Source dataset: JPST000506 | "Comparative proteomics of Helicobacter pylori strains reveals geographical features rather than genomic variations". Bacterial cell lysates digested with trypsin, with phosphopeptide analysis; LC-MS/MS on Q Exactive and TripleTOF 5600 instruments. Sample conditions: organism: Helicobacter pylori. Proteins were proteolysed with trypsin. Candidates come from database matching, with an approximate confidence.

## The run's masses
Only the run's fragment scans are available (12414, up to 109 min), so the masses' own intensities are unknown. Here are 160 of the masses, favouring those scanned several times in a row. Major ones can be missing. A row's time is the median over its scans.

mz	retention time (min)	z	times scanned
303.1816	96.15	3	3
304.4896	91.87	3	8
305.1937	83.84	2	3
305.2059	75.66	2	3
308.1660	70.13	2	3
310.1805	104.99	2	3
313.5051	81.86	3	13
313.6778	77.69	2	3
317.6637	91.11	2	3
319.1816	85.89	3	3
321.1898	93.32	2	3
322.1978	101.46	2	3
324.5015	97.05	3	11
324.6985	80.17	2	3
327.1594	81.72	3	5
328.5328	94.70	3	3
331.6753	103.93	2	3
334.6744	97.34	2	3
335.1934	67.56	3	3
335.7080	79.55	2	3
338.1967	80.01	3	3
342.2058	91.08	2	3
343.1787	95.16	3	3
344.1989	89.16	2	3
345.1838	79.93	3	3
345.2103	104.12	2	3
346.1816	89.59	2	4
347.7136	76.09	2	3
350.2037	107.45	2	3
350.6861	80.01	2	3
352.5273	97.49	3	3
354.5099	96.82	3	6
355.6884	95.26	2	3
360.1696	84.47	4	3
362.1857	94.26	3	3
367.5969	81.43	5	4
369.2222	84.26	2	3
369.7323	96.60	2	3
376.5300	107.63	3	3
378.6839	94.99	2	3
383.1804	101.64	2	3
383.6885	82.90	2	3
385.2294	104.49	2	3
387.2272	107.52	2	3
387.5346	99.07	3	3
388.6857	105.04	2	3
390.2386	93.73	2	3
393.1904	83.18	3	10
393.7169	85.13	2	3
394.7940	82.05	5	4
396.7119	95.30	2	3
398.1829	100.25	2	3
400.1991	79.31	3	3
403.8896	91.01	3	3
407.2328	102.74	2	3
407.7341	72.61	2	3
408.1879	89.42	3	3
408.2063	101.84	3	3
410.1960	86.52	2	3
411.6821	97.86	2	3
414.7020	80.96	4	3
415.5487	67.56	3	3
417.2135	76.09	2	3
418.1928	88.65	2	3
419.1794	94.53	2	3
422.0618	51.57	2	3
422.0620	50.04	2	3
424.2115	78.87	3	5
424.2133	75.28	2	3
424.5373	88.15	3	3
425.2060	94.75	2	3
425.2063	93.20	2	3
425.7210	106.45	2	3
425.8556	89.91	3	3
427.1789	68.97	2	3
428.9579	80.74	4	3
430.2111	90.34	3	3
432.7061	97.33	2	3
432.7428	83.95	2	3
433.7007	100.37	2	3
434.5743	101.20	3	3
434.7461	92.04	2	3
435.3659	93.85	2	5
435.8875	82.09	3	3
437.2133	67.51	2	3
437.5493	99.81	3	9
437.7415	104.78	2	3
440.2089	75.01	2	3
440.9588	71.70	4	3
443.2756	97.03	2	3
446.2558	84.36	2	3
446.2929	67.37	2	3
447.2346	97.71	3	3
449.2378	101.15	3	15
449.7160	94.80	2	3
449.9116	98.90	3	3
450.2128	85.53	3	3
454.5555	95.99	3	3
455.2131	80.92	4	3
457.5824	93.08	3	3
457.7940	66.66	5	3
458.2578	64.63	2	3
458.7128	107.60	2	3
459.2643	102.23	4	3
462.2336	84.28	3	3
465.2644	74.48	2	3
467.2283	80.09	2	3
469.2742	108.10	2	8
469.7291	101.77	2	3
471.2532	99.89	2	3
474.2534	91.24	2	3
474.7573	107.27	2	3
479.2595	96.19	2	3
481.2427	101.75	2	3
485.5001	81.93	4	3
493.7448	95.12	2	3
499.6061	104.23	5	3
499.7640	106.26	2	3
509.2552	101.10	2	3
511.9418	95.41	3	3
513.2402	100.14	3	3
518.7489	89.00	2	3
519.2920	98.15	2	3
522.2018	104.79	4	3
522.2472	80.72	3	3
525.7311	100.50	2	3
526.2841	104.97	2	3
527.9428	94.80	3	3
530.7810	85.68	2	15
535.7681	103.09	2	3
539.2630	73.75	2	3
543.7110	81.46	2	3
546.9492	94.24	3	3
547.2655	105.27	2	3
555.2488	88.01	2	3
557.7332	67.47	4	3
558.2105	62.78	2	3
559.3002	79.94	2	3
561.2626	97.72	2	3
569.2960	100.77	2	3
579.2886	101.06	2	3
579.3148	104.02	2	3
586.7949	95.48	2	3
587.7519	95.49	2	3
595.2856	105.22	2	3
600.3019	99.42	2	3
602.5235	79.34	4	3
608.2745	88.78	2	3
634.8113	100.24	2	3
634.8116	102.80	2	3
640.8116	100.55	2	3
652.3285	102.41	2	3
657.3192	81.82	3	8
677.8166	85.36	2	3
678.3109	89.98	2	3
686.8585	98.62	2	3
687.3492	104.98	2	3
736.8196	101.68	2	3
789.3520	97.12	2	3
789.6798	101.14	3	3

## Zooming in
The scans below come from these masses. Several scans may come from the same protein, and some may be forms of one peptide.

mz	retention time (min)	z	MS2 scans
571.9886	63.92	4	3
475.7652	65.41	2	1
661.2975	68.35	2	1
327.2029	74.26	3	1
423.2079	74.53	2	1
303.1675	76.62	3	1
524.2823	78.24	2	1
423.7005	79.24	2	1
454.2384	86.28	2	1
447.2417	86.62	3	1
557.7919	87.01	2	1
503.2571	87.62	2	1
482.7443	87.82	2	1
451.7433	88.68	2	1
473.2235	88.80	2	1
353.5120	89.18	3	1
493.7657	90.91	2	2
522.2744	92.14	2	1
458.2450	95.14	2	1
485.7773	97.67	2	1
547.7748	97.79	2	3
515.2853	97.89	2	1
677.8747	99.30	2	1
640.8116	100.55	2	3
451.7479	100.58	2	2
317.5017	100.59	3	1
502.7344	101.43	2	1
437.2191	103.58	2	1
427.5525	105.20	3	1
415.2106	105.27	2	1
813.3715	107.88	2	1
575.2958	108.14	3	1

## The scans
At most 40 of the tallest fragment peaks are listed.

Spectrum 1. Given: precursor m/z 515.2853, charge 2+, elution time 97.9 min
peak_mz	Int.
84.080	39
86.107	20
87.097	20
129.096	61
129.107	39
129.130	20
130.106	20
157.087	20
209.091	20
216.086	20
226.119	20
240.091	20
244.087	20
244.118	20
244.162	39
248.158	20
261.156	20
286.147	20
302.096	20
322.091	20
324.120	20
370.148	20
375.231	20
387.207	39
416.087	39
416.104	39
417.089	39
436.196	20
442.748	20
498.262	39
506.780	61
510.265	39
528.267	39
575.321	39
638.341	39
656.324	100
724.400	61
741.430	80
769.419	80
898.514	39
Interpreted peaks: 656.324 is b5; 769.419 is b6; 506.780 is prec-NH3++; 84.080 is imm K-NH3; 510.265 is b4-H2O; 528.267 is b4; 638.341 is b5-H2O; 244.118 is y2-NH3; 261.156 is y2; 286.147 is b2
Candidate: ERLEQLKN 98%
Protein: Flagellar motor switch protein FliN (B0X41_04545, A0A1V3B9D2)

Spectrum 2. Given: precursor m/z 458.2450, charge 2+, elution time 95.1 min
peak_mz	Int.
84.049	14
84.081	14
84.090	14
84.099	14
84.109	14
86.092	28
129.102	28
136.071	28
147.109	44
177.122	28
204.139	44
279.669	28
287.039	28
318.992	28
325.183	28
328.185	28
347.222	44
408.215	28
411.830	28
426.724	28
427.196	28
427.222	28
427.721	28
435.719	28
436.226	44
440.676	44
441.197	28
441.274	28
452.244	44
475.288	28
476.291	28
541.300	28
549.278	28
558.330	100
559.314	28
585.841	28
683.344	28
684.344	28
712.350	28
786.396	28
Interpreted peaks: no assignments
Candidate: unassigned

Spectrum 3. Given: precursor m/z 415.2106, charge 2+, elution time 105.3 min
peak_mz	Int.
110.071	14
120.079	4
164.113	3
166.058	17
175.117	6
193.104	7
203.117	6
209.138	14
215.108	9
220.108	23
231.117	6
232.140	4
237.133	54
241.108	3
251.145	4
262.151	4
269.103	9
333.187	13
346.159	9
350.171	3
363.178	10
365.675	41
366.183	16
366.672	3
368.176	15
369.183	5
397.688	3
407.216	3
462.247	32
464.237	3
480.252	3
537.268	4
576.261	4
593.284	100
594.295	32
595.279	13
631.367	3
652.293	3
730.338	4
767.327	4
Interpreted peaks: 593.284 is y5; 237.133 is b2; 365.675 is y6++; 594.295 is y5 isotope; 462.247 is y4; 366.183 is y6++ isotope; 368.176 is b3; 209.138 is a2; 110.071 is imm H; 363.178 is y3; 215.108 is y2-NH3; 269.103 is internal HM; 175.117 is y1; 203.117 is internal MV-CO; 231.117 is internal MV; 369.183 is b3 isotope; 232.140 is y2; 576.261 is y5-NH3; 730.338 is y6; 241.108 is internal HM-CO
Candidate: VHMVMGR 99%
Protein: Outer membrane beta-barrel protein HofC (BIZ48_07650, A0A1Q9JBT2)

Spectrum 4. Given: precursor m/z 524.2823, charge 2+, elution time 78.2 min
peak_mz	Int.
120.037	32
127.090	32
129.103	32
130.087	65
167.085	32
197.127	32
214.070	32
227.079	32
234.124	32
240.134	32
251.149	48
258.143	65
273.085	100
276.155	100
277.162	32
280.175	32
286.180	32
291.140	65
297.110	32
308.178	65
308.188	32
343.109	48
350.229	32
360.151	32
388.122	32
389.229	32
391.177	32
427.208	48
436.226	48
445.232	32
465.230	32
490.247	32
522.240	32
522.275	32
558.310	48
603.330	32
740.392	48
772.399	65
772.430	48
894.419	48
Interpreted peaks: 276.155 is y2; 130.087 is y1-NH3; 258.143 is y2-H2O; 308.178 is b2; 772.399 is b6; 427.208 is b3-H2O; 558.310 is b4; 740.392 is y6; 129.103 is y1-H2O; 277.162 is y2 isotope; 280.175 is a2; 391.177 is y3; 445.232 is b3; 490.247 is y4; 603.330 is y5
Candidate: LH[+57.0215]HLVDEK 40% or [+57.0215]-LHHLVDEK 30%
Too few site-determining ions to place the modification firmly.
Protein: Bifunctional DNA-directed RNA polymerase subunit beta-beta' (rpoBC, O25806), if the peptide is right

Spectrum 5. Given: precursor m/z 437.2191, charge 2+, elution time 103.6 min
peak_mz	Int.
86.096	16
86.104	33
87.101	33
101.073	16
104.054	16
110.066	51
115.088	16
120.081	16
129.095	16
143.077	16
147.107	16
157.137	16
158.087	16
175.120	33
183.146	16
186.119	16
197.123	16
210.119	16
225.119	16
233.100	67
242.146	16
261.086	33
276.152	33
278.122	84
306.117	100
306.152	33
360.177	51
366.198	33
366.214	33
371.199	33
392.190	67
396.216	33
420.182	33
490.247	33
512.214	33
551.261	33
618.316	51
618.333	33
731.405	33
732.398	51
Interpreted peaks: no assignments
Candidate: no confident match

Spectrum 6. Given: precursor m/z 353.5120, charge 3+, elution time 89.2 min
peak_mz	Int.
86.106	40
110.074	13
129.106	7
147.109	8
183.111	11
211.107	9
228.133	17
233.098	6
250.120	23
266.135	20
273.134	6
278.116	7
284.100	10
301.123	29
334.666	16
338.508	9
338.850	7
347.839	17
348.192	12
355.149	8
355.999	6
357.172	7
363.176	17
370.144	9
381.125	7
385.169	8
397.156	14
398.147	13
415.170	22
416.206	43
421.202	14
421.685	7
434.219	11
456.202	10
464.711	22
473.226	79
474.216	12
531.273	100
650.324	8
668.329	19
Interpreted peaks: 531.273 is y5; 473.226 is y8++; 416.206 is y7++; 301.123 is internal YH; 415.170 is internal NYH; 464.711 is y8-NH3++; 266.135 is y5++; 668.329 is y6; 347.839 is prec-NH3+++; 228.133 is b2; 363.176 is y3; 334.666 is y6++; 110.074 is imm H; 434.219 is y4; 211.107 is b2-NH3; 385.169 is internal PASE; 650.324 is y6-H2O; 147.109 is y1; 273.134 is internal YH-CO
Candidate: LNYHPASEK 99%
Protein: Neuraminyllactose-binding hemagglutinin (hpaA, Q48254)

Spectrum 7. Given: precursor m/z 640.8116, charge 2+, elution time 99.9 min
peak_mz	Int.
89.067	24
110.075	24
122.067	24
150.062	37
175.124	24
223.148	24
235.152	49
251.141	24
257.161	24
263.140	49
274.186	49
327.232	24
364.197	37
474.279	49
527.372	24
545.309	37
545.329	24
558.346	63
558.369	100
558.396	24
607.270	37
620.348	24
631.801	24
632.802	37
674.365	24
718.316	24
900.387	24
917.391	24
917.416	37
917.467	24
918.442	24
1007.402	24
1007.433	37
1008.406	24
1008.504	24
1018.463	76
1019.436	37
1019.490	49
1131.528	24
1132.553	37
Interpreted peaks: 1019.490 is b9; 607.270 is y5; 175.124 is y1; 631.801 is prec-H2O++; 674.365 is b6; 918.442 is b8
Candidate: RM[+15.9949]VTLGEDTSR 90%
Protein: Acid--amine ligase YgiC (ygiC, A0AAD1G4H9)

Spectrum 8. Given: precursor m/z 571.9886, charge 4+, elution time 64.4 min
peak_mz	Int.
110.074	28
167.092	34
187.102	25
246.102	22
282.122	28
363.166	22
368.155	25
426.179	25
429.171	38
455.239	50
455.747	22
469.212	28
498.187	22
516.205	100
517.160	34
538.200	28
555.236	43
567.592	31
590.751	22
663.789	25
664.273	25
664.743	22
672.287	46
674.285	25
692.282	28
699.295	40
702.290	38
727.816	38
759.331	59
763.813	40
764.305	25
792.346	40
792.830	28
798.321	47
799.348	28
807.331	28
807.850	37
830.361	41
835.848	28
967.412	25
Interpreted peaks: no assignments
Candidate: none found

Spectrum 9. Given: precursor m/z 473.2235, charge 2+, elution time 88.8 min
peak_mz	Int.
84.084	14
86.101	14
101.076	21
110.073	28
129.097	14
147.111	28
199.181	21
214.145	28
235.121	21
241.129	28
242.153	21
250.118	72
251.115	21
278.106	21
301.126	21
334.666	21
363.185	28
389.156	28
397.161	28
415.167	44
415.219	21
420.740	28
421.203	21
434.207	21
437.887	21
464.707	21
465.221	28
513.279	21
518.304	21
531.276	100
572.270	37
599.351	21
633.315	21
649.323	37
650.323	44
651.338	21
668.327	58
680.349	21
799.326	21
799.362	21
Compared with scan 6, this peptide measures about 113.08 Da lighter. Shared peaks include that scan's y1, y3, y5, y6 and y6++.
Interpreted peaks: 531.276 is y5; 250.118 is a2; 668.327 is y6; 415.167 is b3; 650.323 is y6-H2O; 147.111 is y1; 363.185 is y3; 397.161 is b3-H2O; 278.106 is b2; 301.126 is internal YH; 334.666 is y6++; 464.707 is prec-NH3++; 799.326 is b7
Candidate: NYHPASEK 95%
Protein: Neuraminyllactose-binding hemagglutinin (hpaA, Q48254)

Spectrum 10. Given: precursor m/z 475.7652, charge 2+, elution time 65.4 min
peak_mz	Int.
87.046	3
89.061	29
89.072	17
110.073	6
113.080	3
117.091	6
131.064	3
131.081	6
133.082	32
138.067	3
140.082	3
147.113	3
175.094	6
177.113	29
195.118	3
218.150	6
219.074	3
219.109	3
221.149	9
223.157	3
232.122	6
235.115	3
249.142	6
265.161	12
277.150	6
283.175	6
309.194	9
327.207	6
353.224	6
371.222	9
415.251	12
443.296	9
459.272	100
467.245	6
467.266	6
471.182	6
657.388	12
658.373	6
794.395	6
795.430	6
Interpreted peaks: 459.272 is y4; 657.388 is y6; 110.073 is imm H; 277.150 is b2-NH3; 467.245 is prec-NH3++; 794.395 is y7
Candidate: RHPTLGNR 90%
Protein: Serine acetyltransferase (cysE, P71405)

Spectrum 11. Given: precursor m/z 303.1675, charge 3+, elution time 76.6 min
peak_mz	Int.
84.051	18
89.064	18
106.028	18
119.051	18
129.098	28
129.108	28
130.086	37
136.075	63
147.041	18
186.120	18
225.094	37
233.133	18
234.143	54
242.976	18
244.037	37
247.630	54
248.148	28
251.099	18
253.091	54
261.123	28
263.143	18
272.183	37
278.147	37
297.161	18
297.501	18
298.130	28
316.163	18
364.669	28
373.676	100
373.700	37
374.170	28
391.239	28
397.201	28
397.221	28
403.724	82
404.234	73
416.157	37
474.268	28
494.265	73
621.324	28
Interpreted peaks: 403.724 is y7++; 130.086 is y1-NH3; 278.147 is y2; 261.123 is y2-NH3; 391.239 is y3; 621.324 is y5; 297.161 is prec-H2O+++; 297.501 is prec-NH3+++
Candidate: TGKTELMK 99%
Protein: Transcription termination factor Rho (rho, P56466)

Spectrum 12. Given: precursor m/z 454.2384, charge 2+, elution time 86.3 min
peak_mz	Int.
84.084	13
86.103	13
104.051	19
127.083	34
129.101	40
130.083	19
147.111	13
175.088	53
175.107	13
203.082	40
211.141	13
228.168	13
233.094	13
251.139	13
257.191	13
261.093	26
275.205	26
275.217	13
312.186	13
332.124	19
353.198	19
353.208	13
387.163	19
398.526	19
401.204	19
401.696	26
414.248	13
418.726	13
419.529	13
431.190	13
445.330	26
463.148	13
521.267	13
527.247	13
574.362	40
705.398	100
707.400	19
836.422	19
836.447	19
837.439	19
Interpreted peaks: 705.398 is y6; 175.088 is a2; 129.101 is y1-H2O; 203.082 is b2; 574.362 is y5; 261.093 is internal ME; 275.205 is y2; 445.330 is y4; 104.051 is imm M; 130.083 is y1-NH3; 332.124 is internal MEA; 353.198 is y6++; 836.447 is y7; 837.439 is y7 isotope; 147.111 is y1; 228.168 is internal VK; 233.094 is internal ME-CO; 418.726 is y7++; 431.190 is internal MEAV
Candidate: AMMEAVKK 99%
Protein: Putative peptidyl-prolyl cis-trans isomerase HP_0175 (HP_0175, P56112) (or a close relative)

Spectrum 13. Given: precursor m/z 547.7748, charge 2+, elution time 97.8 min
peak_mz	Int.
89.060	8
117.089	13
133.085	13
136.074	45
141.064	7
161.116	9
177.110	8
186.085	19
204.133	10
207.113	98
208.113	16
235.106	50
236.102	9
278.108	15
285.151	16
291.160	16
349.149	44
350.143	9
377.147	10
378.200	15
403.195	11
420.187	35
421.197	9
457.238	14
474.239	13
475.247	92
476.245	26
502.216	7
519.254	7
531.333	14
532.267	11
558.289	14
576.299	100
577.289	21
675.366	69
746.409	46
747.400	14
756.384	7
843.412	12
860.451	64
Interpreted peaks: 576.299 is y6; 207.113 is a2; 475.247 is y5; 675.366 is y7; 860.451 is y9; 235.106 is b2; 746.409 is y8; 136.074 is imm Y; 349.149 is b3; 420.187 is b4; 476.245 is y5 isotope; 186.085 is internal NA; 208.113 is a2 isotope; 285.151 is internal NAV; 291.160 is y3; 278.108 is internal YN; 378.200 is y4; 747.400 is y8 isotope; 457.238 is y5-H2O; 558.289 is y6-H2O; 843.412 is y9-NH3; 204.133 is y2; 421.197 is b4 isotope; 502.216 is b5-NH3; 519.254 is b5
Candidate: AYNAVTPSSGK 99%
Protein: Transcription termination factor Rho (rho, P56466)

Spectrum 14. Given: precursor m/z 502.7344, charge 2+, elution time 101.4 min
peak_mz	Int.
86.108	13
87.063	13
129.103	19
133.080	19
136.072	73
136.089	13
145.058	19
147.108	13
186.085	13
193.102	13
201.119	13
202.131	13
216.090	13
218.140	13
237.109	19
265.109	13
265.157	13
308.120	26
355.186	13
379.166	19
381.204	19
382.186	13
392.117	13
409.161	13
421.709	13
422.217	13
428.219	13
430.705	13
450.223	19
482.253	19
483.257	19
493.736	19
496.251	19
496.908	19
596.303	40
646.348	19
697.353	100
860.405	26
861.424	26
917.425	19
Interpreted peaks: 697.353 is y6; 136.072 is imm Y; 596.303 is y5; 308.120 is b3; 860.405 is y7; 129.103 is y1-H2O; 145.058 is b2; 381.204 is y3; 482.253 is y4; 493.736 is prec-H2O++; 917.425 is y8; 147.108 is y1; 201.119 is y2-NH3; 216.090 is internal TN; 218.140 is y2; 409.161 is b4; 421.709 is y7-H2O++; 422.217 is y7-H2O++ isotope; 430.705 is y7++
Candidate: SGYTNTYAK 99%
Protein: Cytosine-specific methyltransferase (F7218_07740, A0A7K1P1Y7)

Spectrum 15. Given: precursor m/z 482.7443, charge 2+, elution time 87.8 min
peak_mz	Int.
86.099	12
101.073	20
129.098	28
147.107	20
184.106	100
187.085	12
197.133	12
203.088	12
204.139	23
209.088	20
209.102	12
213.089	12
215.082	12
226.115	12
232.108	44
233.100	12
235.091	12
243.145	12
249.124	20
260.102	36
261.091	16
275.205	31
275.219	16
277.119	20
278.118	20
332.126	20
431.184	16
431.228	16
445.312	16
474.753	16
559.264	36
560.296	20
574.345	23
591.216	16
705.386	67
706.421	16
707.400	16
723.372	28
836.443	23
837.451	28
Against scan 12, the neutral mass is about 57.01 Da heavier. Recurring here: scan 12's y1, y2, y6 and y7.
Interpreted peaks: 705.386 is y6; 232.108 is a2; 260.102 is b2; 275.205 is y2; 129.098 is y1-H2O; 574.345 is y5; 836.443 is y7; 101.073 is a1; 147.107 is y1; 332.126 is internal MEA; 431.184 is internal MEAV; 445.312 is y4; 591.216 is b5
Candidate: [+57.0215]-AMMEAVKK 75% or AM[+57.0215]MEAVKK 10%
Too few site-determining ions to place the modification firmly.
Protein: Putative peptidyl-prolyl cis-trans isomerase HP_0175 (HP_0175, P56112) (or a close relative)

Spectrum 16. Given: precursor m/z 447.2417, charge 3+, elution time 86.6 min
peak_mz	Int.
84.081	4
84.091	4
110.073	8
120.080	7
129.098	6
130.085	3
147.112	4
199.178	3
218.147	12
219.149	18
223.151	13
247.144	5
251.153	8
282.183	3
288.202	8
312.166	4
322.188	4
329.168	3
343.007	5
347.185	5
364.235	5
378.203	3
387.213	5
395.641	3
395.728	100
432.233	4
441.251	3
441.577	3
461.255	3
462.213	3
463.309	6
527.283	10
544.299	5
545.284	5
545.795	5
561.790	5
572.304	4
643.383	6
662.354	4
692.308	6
Interpreted peaks: 223.151 is a2; 218.147 is y2; 251.153 is b2; 110.073 is imm H; 129.098 is y1-H2O; 463.309 is b4; 692.308 is y6; 545.284 is y9++; 545.795 is y9++ isotope; 561.790 is b9++; 347.185 is y3; 364.235 is b3; 84.081 is imm K-NH3; 147.112 is y1; 130.085 is y1-NH3; 441.251 is prec-H2O+++; 441.577 is prec-NH3+++; 462.213 is y4
Candidate: HILVK[+57.0215]TEDEAK 70%
Protein: Putative peptidyl-prolyl cis-trans isomerase HP_0175 (HP_0175, P56112) (or a close relative), if the peptide is right

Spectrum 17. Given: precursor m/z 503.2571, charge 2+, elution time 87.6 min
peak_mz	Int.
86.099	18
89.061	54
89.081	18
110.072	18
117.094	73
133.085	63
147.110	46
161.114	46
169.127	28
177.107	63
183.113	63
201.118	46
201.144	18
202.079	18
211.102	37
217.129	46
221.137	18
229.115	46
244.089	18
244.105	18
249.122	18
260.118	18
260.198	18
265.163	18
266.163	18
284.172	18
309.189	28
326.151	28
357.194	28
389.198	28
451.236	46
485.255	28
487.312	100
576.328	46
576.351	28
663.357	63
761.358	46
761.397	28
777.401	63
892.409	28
Interpreted peaks: 663.357 is y7; 777.401 is y8; 147.110 is y1; 201.118 is a2; 229.115 is b2; 576.328 is y6; 211.102 is b2-H2O; 389.198 is y8++; 260.118 is internal SAT; 260.198 is y2
Candidate: EVNSGSATLK 90%
Protein: Tryptophan synthase beta chain (trpB, P56142)

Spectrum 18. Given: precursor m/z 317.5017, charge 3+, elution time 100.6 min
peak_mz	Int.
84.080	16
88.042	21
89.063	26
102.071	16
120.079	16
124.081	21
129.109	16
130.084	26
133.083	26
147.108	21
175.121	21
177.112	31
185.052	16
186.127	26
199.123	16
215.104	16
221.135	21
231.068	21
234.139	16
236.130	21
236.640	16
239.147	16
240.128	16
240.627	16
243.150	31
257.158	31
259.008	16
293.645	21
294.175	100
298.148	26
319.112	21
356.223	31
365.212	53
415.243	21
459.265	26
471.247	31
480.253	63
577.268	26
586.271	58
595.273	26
Interpreted peaks: 294.175 is y2; 480.253 is y4; 586.271 is b5; 365.212 is y3; 257.158 is b2; 356.223 is b3; 471.247 is b4; 130.084 is y1-NH3; 186.127 is b1; 298.148 is y5++; 577.268 is y5-H2O; 595.273 is y5; 147.108 is y1; 236.130 is b4++; 293.645 is b5++; 84.080 is imm K-NH3; 120.079 is b2-H2O++; 215.104 is internal VD; 239.147 is b2-H2O; 240.128 is b2-NH3; 240.627 is y4++
Candidate: [+57.0215]-KAVDDAFK 80% or K[+57.0215]AVDDAFK 10%
Too few site-determining ions to place the modification firmly.
Protein: Small ribosomal subunit protein uS5 (rpsE, P66572)

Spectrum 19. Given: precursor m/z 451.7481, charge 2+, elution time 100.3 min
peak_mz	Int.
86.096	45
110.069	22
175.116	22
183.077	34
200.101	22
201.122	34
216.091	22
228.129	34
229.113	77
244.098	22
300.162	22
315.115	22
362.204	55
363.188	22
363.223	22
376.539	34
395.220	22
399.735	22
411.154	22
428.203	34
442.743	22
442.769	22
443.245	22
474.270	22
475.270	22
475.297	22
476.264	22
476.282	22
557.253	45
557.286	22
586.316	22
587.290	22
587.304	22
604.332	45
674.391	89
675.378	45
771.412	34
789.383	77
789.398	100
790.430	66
Interpreted peaks: 789.398 is y7; 674.391 is y6; 229.113 is b2; 362.204 is y3; 86.096 is imm L/I; 201.122 is a2; 428.203 is b4; 771.412 is y7-H2O; 200.101 is internal AQ; 300.162 is b3; 395.220 is y7++; 442.743 is prec-H2O++; 443.245 is prec-NH3++; 475.297 is y4; 586.316 is y5-NH3
Candidate: IDAQISQK 98%
Protein: Histidine kinase (HPATCC43504_00038, A0AAD1DB59)

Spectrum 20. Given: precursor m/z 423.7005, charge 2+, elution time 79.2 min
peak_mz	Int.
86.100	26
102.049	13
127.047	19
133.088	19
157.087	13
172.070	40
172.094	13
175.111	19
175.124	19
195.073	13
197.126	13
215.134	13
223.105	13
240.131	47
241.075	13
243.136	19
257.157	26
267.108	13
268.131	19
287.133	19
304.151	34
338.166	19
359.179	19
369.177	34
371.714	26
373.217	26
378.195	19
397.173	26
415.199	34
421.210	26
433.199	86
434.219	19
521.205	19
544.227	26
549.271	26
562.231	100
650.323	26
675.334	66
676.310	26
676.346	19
Interpreted peaks: 562.231 is y4; 433.199 is y3; 675.334 is y5; 172.070 is b2; 304.151 is y2; 415.199 is prec-NH3++; 257.157 is a3; 397.173 is b4-NH3; 544.227 is y4-H2O; 175.124 is y1; 268.131 is b3-NH3; 287.133 is y2-NH3; 338.166 is y5++; 676.346 is y5 isotope
Candidate: GNIEEER 99%
Protein: Acid--amine ligase YgiC (ygiC, A0AAD1G4H9)

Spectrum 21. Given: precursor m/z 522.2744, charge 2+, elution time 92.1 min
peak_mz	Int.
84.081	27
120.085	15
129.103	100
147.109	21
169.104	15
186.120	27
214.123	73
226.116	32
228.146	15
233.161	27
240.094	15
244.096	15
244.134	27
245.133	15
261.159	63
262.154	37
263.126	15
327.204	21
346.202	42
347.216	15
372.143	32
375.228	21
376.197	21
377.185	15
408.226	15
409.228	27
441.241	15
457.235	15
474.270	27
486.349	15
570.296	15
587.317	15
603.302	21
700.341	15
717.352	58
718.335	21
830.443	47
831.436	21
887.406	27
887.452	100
Interpreted peaks: 129.103 is a1; 887.452 is y8; 214.123 is b2; 717.352 is y6; 830.443 is y7; 346.202 is y3; 84.081 is imm K-NH3; 186.120 is a2; 474.270 is y4; 147.109 is y1; 327.204 is b3; 603.302 is y5; 831.436 is y7 isotope; 244.096 is internal NE; 441.241 is b4; 457.235 is y4-NH3; 570.296 is b5; 700.341 is y6-NH3
Candidate: [+57.0215]-VGLNEQAQK 90%
Protein: Ubiquinol cytochrome c oxidoreductase, cytochrome c1 subunit (petC, A0JCI3)

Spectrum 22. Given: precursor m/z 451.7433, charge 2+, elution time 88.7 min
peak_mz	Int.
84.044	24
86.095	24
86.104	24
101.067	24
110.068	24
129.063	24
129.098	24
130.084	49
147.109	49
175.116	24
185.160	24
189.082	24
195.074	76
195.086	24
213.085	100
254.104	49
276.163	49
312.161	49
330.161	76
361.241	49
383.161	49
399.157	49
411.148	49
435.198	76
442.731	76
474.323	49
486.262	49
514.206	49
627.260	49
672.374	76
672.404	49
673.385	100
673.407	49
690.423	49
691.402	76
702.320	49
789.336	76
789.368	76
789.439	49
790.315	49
Interpreted peaks: no assignments
Candidate: unassigned

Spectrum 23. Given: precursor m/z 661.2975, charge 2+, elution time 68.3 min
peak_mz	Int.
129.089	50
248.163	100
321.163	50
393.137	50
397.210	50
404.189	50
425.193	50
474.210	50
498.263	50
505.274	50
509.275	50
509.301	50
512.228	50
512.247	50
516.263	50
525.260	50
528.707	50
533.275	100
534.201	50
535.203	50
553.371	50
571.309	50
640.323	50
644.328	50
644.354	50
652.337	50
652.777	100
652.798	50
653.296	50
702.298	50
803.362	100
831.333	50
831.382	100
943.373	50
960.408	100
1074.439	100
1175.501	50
Interpreted peaks: 248.163 is y2; 803.362 is a6; 960.408 is b7; 1074.439 is b8; 397.210 is a3; 425.193 is b3; 474.210 is y4-NH3; 528.707 is b8-H2O++; 652.798 is prec-NH3++; 653.296 is prec-NH3++ isotope; 702.298 is b5; 831.333 is b6; 943.373 is b7-NH3; 1175.501 is b9
Candidate: RMHYNEENTK 99%
Protein: Metalloendopeptidase like protein (NCTC13338_01021, A0A377IRH3)

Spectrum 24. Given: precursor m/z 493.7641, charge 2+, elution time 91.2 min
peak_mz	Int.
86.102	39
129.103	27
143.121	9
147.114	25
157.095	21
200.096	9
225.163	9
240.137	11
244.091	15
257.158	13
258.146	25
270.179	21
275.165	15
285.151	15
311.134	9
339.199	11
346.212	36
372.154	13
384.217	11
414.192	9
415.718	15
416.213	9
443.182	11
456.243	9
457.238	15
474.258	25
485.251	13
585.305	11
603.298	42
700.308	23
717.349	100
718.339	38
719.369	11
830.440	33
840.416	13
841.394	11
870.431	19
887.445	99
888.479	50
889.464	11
Against scan 21, the neutral mass is about 57.02 Da lighter. Recurring here: that scan's y1, y4, y5, y6, y7 and y8. Moved by the same mass: scan 21's b3 to 270.179, b4 to 384.217.
Interpreted peaks: 717.349 is y6; 887.445 is y8; 603.298 is y5; 346.212 is y3; 830.440 is y7; 129.103 is a2; 147.114 is y1; 258.146 is y2-NH3; 474.258 is y4; 700.308 is y6-NH3; 157.095 is b2; 270.179 is b3; 870.431 is y8-NH3; 244.091 is internal NE; 275.165 is y2; 285.151 is internal GLN; 415.718 is y7++; 457.238 is y4-NH3; 257.158 is y2-H2O; 372.154 is internal NEQ; 485.251 is prec-NH3++; 840.416 is b8; 384.217 is b4; 443.182 is internal NEQA; 585.305 is y5-H2O; 414.192 is internal GLNE; 416.213 is y7++ isotope
Candidate: VGLNEQAQK 99%
Protein: Ubiquinol cytochrome c oxidoreductase, cytochrome c1 subunit (petC, A0JCI3)

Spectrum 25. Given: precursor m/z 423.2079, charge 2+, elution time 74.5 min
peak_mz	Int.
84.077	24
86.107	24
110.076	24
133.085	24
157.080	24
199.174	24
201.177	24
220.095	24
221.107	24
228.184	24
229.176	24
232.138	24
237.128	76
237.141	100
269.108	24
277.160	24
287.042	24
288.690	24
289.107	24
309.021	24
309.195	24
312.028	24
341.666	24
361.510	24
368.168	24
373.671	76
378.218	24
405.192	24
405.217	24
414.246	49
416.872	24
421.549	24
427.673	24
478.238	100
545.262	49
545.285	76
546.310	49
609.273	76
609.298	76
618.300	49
Relative to scan 3, this peptide measures about 15.99 Da heavier. The peaks in common include that scan's b2, b3 and y2. Moved by the same mass, divided by the ion's charge: that scan's y4 to 478.238, y5 to 609.273, y6++ to 373.671.
Interpreted peaks: 478.238 is y4; 237.128 is b2; 373.671 is y6++; 545.285 is y5-CH4SO; 609.273 is y5; 414.246 is y4-CH4SO; 232.138 is y2; 341.666 is y6-CH4SO++; 368.168 is b3
Candidate: VHMVM[+15.9949]GR 98%
Protein: Outer membrane beta-barrel protein HofC (BIZ48_07650, A0A1Q9JBT2)

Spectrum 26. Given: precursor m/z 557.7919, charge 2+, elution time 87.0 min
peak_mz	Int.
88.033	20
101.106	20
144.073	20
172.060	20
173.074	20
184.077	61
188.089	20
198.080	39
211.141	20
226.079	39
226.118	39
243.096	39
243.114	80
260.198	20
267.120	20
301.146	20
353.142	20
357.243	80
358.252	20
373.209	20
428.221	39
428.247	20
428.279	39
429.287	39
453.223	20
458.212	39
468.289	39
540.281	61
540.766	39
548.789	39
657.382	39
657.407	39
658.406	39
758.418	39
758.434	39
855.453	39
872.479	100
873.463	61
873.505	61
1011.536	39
Interpreted peaks: 872.479 is y8; 243.114 is b3; 357.243 is y3; 226.079 is b3-NH3; 428.221 is y8-NH3++; 428.279 is y4; 458.212 is b5; 548.789 is prec-H2O++; 657.382 is y6; 758.434 is y7; 855.453 is y8-NH3; 101.106 is imm K; 144.073 is a2; 211.141 is internal PL; 260.198 is y2; 301.146 is internal TQA; 358.252 is y3 isotope
Candidate: NGANTTQAPLK 99%
Protein: a variant or close relative of Outer membrane protein (BIZ48_06980, A0A1Q9JBZ5)

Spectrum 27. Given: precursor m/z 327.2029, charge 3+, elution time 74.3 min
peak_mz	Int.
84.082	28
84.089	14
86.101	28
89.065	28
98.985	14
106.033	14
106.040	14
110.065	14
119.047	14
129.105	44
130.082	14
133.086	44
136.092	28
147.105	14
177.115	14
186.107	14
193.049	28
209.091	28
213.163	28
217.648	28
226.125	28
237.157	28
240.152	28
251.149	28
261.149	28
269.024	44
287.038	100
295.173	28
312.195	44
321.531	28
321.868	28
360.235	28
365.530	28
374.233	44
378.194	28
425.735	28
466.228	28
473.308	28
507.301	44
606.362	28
Interpreted peaks: 374.233 is y3; 507.301 is b4; 84.082 is imm K-NH3; 237.157 is y4++; 261.149 is y2; 295.173 is b5-NH3++; 321.531 is prec-NH3+++; 321.868 is prec-NH3+++ isotope; 360.235 is b6++; 473.308 is y4; 606.362 is b5; 130.082 is y1-NH3
Candidate: [+57.0215]-HAKIVINK 20% or H[+57.0215]AKIVINK 5%
Too few site-determining ions to place the modification firmly.
Protein: Putative peptidyl-prolyl cis-trans isomerase HP_0175 (HP_0175, P56112) (or a close relative), if the peptide is right

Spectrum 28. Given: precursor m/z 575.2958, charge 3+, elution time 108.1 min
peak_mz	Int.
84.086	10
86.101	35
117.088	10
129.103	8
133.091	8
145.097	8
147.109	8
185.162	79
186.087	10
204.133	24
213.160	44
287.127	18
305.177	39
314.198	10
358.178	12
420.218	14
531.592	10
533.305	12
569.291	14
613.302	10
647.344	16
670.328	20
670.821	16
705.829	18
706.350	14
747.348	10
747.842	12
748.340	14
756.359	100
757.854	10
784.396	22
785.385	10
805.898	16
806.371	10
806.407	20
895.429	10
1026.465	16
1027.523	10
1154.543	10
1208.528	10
Interpreted peaks: 756.359 is y14++; 185.162 is a2; 213.160 is b2; 305.177 is y3; 204.133 is y2; 784.396 is y7; 670.328 is y12++; 806.407 is y15++ isotope; 647.344 is y6; 670.821 is y12++ isotope; 805.898 is y15++; 1026.465 is y9; 420.218 is y4; 569.291 is prec-H2O+++; 748.340 is y14-NH3++ isotope; 533.305 is y5; 747.842 is y14-NH3++; 186.087 is internal NA; 613.302 is y11++; 747.348 is y14-H2O++; 895.429 is y8-NH3; 1154.543 is y10; 1208.528 is y11-NH3; 129.103 is y1-H2O; 147.109 is y1
Candidate: IVATNAQNQHNLDTGK 70% or IVTANAQNQHNLDTGK 20%
More than one sequence is compatible with the scan.

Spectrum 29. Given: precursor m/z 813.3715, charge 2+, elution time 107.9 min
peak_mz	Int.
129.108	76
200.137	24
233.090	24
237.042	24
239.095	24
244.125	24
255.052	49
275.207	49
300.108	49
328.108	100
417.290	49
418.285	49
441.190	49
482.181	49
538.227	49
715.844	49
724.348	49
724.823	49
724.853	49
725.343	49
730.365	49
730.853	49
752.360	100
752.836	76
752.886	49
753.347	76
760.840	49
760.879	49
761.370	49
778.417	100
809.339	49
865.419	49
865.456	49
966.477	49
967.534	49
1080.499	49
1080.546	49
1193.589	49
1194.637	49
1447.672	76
Interpreted peaks: 778.417 is y7; 275.207 is y2; 300.108 is b2-H2O; 417.290 is y4; 761.370 is y7-NH3; 865.456 is y8; 966.477 is y9; 1080.546 is y10; 1193.589 is y11
Candidate: [+57.0215]-MEDLNTSTMEAAKK 45% or M[+57.0215]EDLNTSTMEAAKK 15% or ME[+57.0215]DLNTSTMEAAKK 10%
Too few site-determining ions to place the modification firmly.
Protein: Large ribosomal subunit protein uL11 (rplK, P66052), if the peptide is right

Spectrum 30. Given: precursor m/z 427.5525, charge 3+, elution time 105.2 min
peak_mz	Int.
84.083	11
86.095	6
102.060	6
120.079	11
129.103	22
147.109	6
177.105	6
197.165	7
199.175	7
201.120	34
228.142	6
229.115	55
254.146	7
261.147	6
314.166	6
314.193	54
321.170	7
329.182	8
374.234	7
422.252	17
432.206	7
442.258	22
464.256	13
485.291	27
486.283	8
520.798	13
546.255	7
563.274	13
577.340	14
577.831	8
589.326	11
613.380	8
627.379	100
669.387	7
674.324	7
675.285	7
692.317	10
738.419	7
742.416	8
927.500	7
Interpreted peaks: 129.103 is y1-H2O; 442.258 is b4; 563.274 is y5; 120.079 is imm F; 589.326 is b5; 692.317 is y6; 329.182 is b3; 321.170 is y3; 432.206 is y4-NH3; 546.255 is y5-NH3; 674.324 is y6-H2O; 675.285 is y6-NH3; 314.166 is internal AEI; 86.095 is imm L/I; 147.109 is y1
Candidate: KAEIFENQSSK 99%
Protein: Flagellar basal body rod protein FlgB (flgB, A0A3G5ANC1)

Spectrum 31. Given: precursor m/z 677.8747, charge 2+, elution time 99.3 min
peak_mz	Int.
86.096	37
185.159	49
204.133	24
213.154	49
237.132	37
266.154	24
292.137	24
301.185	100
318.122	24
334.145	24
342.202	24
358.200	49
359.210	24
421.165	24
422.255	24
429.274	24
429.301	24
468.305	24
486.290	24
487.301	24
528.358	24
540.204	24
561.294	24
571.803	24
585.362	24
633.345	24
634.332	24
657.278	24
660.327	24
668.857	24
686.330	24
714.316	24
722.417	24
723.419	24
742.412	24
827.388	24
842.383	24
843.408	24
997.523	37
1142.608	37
Interpreted peaks: 301.185 is y3; 185.159 is a2; 213.154 is b2; 86.096 is imm L/I; 1142.608 is y9; 204.133 is y2; 342.202 is b3; 421.165 is internal EYQ; 422.255 is internal H[+57.0215]VK; 429.274 is y4; 528.358 is y5; 571.803 is y9++; 633.345 is b5; 668.857 is prec-H2O++; 722.417 is y6; 827.388 is b6
Candidate: IVEYQH[+57.0215]VKPGK 55% or IVEYQHVK[+57.0215]PGK 10% or IVEYQHVKPGK[+57.0215] 10%
Too few site-determining ions to place the modification firmly.
Protein: Elongation factor P (efp, P56004), if the peptide is right

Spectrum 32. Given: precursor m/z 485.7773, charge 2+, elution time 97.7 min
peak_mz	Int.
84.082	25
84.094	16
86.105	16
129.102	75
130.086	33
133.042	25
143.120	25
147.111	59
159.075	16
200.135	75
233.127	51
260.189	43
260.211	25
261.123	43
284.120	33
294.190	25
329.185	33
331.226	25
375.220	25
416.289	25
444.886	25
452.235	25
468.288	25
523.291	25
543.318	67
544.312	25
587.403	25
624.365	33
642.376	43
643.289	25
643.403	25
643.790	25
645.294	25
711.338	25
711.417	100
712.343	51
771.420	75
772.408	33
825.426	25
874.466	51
Interpreted peaks: 129.102 is y1-H2O; 200.135 is b2; 771.420 is y7; 543.318 is y5; 147.111 is y1; 260.189 is y2; 642.376 is y6; 130.086 is y1-NH3; 284.120 is internal PDA; 329.185 is b3; 624.365 is y6-H2O; 84.082 is imm K-NH3; 331.226 is y3; 544.312 is y5 isotope; 711.338 is b7
Candidate: AKEVPDAIK 99%
Protein: Small ribosomal subunit protein uS5 (rpsE, P66572)

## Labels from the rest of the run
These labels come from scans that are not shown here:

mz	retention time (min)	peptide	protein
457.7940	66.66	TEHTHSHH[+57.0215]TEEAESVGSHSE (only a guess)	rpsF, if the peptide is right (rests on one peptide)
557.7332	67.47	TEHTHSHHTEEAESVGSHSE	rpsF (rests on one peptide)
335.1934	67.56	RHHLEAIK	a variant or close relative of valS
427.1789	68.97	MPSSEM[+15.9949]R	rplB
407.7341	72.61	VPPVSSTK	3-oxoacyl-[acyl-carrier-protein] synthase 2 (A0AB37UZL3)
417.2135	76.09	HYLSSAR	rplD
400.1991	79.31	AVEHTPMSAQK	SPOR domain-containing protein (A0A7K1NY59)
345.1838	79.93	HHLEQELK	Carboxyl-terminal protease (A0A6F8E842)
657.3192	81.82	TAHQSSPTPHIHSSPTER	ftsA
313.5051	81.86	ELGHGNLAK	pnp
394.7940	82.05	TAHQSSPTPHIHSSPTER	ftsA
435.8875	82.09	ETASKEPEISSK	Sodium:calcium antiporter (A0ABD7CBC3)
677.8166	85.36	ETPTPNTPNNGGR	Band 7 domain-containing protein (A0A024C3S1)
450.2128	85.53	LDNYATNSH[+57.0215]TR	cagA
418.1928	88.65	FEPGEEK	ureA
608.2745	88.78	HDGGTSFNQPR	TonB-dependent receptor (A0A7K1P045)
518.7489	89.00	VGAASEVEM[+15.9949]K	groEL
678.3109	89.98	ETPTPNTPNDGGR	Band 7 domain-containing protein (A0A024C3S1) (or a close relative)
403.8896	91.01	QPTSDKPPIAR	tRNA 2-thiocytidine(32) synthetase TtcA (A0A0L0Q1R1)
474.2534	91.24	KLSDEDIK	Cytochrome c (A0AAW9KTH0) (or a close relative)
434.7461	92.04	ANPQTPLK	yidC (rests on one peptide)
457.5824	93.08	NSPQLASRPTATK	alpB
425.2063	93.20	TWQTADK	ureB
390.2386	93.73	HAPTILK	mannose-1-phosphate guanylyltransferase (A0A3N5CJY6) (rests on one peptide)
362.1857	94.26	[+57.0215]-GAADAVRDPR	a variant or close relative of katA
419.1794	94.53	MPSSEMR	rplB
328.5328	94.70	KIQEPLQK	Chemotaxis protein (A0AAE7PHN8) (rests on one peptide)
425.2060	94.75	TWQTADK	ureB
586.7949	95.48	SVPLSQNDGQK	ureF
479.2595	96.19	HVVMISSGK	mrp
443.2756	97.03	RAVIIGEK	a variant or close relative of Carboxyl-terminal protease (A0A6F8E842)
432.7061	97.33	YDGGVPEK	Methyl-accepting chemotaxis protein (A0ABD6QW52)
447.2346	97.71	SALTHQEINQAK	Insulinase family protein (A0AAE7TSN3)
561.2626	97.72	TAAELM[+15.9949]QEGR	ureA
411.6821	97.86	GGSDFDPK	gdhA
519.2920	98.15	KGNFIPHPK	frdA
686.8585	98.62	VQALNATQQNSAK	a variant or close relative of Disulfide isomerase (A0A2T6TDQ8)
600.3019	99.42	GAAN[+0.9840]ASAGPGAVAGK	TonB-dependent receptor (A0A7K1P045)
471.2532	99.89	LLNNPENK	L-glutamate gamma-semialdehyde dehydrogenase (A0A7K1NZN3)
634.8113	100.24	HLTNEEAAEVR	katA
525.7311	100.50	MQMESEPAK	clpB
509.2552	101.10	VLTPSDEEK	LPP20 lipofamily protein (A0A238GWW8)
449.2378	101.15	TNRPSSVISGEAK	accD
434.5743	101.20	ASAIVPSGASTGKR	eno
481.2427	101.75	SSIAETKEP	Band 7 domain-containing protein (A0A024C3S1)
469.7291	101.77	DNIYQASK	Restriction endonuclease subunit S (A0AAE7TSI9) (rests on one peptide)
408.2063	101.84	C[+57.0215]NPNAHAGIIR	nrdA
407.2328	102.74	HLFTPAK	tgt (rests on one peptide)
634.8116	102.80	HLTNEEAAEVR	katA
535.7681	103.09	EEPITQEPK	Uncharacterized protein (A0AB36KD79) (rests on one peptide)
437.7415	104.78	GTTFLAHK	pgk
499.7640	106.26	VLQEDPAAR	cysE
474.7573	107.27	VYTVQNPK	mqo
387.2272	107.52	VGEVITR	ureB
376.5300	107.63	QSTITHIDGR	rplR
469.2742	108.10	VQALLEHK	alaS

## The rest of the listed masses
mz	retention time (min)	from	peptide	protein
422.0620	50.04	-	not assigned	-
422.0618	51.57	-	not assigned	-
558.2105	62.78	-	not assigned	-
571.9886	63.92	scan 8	not assigned	-
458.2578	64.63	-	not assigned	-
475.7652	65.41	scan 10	RHPTLGNR	cysE
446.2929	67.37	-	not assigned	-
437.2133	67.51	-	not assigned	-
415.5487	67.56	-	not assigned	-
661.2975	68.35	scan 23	RMHYNEENTK	Metalloendopeptidase like protein (A0A377IRH3)
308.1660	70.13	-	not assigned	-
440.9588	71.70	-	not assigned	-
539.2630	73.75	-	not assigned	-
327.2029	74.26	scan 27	[+57.0215]-HAKIVINK (only a guess)	HP_0175 (or a close relative), if the peptide is right
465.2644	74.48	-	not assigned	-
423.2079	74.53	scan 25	VHMVM[+15.9949]GR	Outer membrane beta-barrel protein HofC (A0A1Q9JBT2)
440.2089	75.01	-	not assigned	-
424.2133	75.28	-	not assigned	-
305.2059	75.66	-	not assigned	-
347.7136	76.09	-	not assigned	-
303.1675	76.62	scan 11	TGKTELMK	rho
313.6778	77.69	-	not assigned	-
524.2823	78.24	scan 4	LH[+57.0215]HLVDEK (only a guess)	rpoBC, if the peptide is right
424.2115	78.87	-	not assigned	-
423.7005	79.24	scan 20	GNIEEER	ygiC
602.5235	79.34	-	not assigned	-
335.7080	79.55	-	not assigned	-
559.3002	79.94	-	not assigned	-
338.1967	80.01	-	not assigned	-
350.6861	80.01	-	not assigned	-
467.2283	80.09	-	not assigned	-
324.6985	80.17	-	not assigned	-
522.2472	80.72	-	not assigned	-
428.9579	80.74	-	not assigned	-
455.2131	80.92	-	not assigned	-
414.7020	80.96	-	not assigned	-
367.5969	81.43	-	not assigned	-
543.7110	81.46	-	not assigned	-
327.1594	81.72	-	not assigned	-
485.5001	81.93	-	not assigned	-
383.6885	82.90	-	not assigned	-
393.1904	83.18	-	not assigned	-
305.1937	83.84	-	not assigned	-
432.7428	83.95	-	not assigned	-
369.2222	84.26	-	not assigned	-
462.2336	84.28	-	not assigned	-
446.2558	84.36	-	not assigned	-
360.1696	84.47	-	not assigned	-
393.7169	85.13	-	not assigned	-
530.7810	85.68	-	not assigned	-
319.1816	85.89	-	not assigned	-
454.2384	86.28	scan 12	AMMEAVKK	HP_0175 (or a close relative)
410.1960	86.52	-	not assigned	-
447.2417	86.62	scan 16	HILVK[+57.0215]TEDEAK (uncertain)	HP_0175 (or a close relative), if the peptide is right
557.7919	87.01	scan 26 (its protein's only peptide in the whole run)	NGANTTQAPLK	a variant or close relative of Outer membrane protein (A0A1Q9JBZ5) (rests on one peptide)
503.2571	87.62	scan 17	EVNSGSATLK	trpB
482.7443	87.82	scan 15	[+57.0215]-AMMEAVKK (site uncertain)	HP_0175 (or a close relative)
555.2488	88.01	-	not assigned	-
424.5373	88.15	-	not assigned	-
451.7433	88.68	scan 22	not assigned	-
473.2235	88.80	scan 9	NYHPASEK	hpaA
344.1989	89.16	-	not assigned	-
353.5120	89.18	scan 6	LNYHPASEK	hpaA
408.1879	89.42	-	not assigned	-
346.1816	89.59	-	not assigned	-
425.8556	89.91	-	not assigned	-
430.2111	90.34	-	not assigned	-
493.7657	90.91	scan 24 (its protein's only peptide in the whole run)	VGLNEQAQK	petC (rests on one peptide)
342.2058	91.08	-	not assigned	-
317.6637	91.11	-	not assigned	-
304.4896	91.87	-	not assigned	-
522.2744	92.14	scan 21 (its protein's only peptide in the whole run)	[+57.0215]-VGLNEQAQK	petC (rests on one peptide)
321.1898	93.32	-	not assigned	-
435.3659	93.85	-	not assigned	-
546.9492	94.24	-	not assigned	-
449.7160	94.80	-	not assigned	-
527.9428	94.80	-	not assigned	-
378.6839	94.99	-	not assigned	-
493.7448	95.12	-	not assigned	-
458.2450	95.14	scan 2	not assigned	-
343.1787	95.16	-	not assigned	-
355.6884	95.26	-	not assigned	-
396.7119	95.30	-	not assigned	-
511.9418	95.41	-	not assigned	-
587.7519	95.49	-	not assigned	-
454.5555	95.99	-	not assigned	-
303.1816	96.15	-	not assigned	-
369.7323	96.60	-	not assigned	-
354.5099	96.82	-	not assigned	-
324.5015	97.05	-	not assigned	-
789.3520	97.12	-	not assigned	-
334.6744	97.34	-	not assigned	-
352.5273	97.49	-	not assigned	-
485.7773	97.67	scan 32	AKEVPDAIK	rpsE
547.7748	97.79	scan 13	AYNAVTPSSGK	rho
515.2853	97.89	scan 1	ERLEQLKN	Flagellar motor switch protein FliN (A0A1V3B9D2)
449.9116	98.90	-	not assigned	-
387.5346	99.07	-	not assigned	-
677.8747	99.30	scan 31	IVEYQH[+57.0215]VKPGK (uncertain)	efp, if the peptide is right
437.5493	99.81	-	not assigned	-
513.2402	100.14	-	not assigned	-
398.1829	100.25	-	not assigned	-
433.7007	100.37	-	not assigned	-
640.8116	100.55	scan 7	RM[+15.9949]VTLGEDTSR	ygiC
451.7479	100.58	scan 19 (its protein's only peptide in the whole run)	IDAQISQK	Histidine kinase (A0AAD1DB59) (rests on one peptide)
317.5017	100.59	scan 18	[+57.0215]-KAVDDAFK (site uncertain)	rpsE
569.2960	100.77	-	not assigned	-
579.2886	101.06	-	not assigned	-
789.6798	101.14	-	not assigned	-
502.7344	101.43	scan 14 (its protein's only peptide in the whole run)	SGYTNTYAK	Cytosine-specific methyltransferase (A0A7K1P1Y7) (rests on one peptide)
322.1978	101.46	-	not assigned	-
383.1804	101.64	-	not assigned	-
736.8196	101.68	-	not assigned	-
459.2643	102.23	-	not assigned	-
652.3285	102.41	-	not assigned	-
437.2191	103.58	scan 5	not assigned	-
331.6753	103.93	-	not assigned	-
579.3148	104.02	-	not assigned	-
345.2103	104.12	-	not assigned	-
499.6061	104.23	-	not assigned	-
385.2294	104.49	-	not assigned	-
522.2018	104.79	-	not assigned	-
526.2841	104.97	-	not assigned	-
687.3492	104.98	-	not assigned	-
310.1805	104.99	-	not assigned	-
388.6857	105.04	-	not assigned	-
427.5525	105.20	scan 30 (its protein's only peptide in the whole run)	KAEIFENQSSK	flgB (rests on one peptide)
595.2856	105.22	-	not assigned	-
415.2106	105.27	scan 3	VHMVMGR	Outer membrane beta-barrel protein HofC (A0A1Q9JBT2)
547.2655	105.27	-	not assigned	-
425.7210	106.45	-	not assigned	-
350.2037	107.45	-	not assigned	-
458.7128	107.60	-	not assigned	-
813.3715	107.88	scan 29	[+57.0215]-MEDLNTSTMEAAKK (only a guess)	rplK, if the peptide is right
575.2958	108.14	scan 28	IVATNAQNQHNLDTGK (uncertain)	-

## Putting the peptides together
- Scans 6 and 9: 2 peptides of Neuraminyllactose-binding hemagglutinin (hpaA, Q48254). These scans cover residues 42-50 of its 260 residues.
- Scans 7 and 20: 2 peptides of Acid--amine ligase YgiC (ygiC, A0AAD1G4H9). These scans cover residues 158-168 and 185-191 of its 390 residues.
- Scans 11 and 13: 2 peptides of Transcription termination factor Rho (rho, P56466). These scans cover residues 201-208 and 292-302 of its 438 residues.
- Scans 18 and 32: 2 peptides of Small ribosomal subunit protein uS5 (rpsE, P66572). These scans cover residues 51-67 of its 147 residues.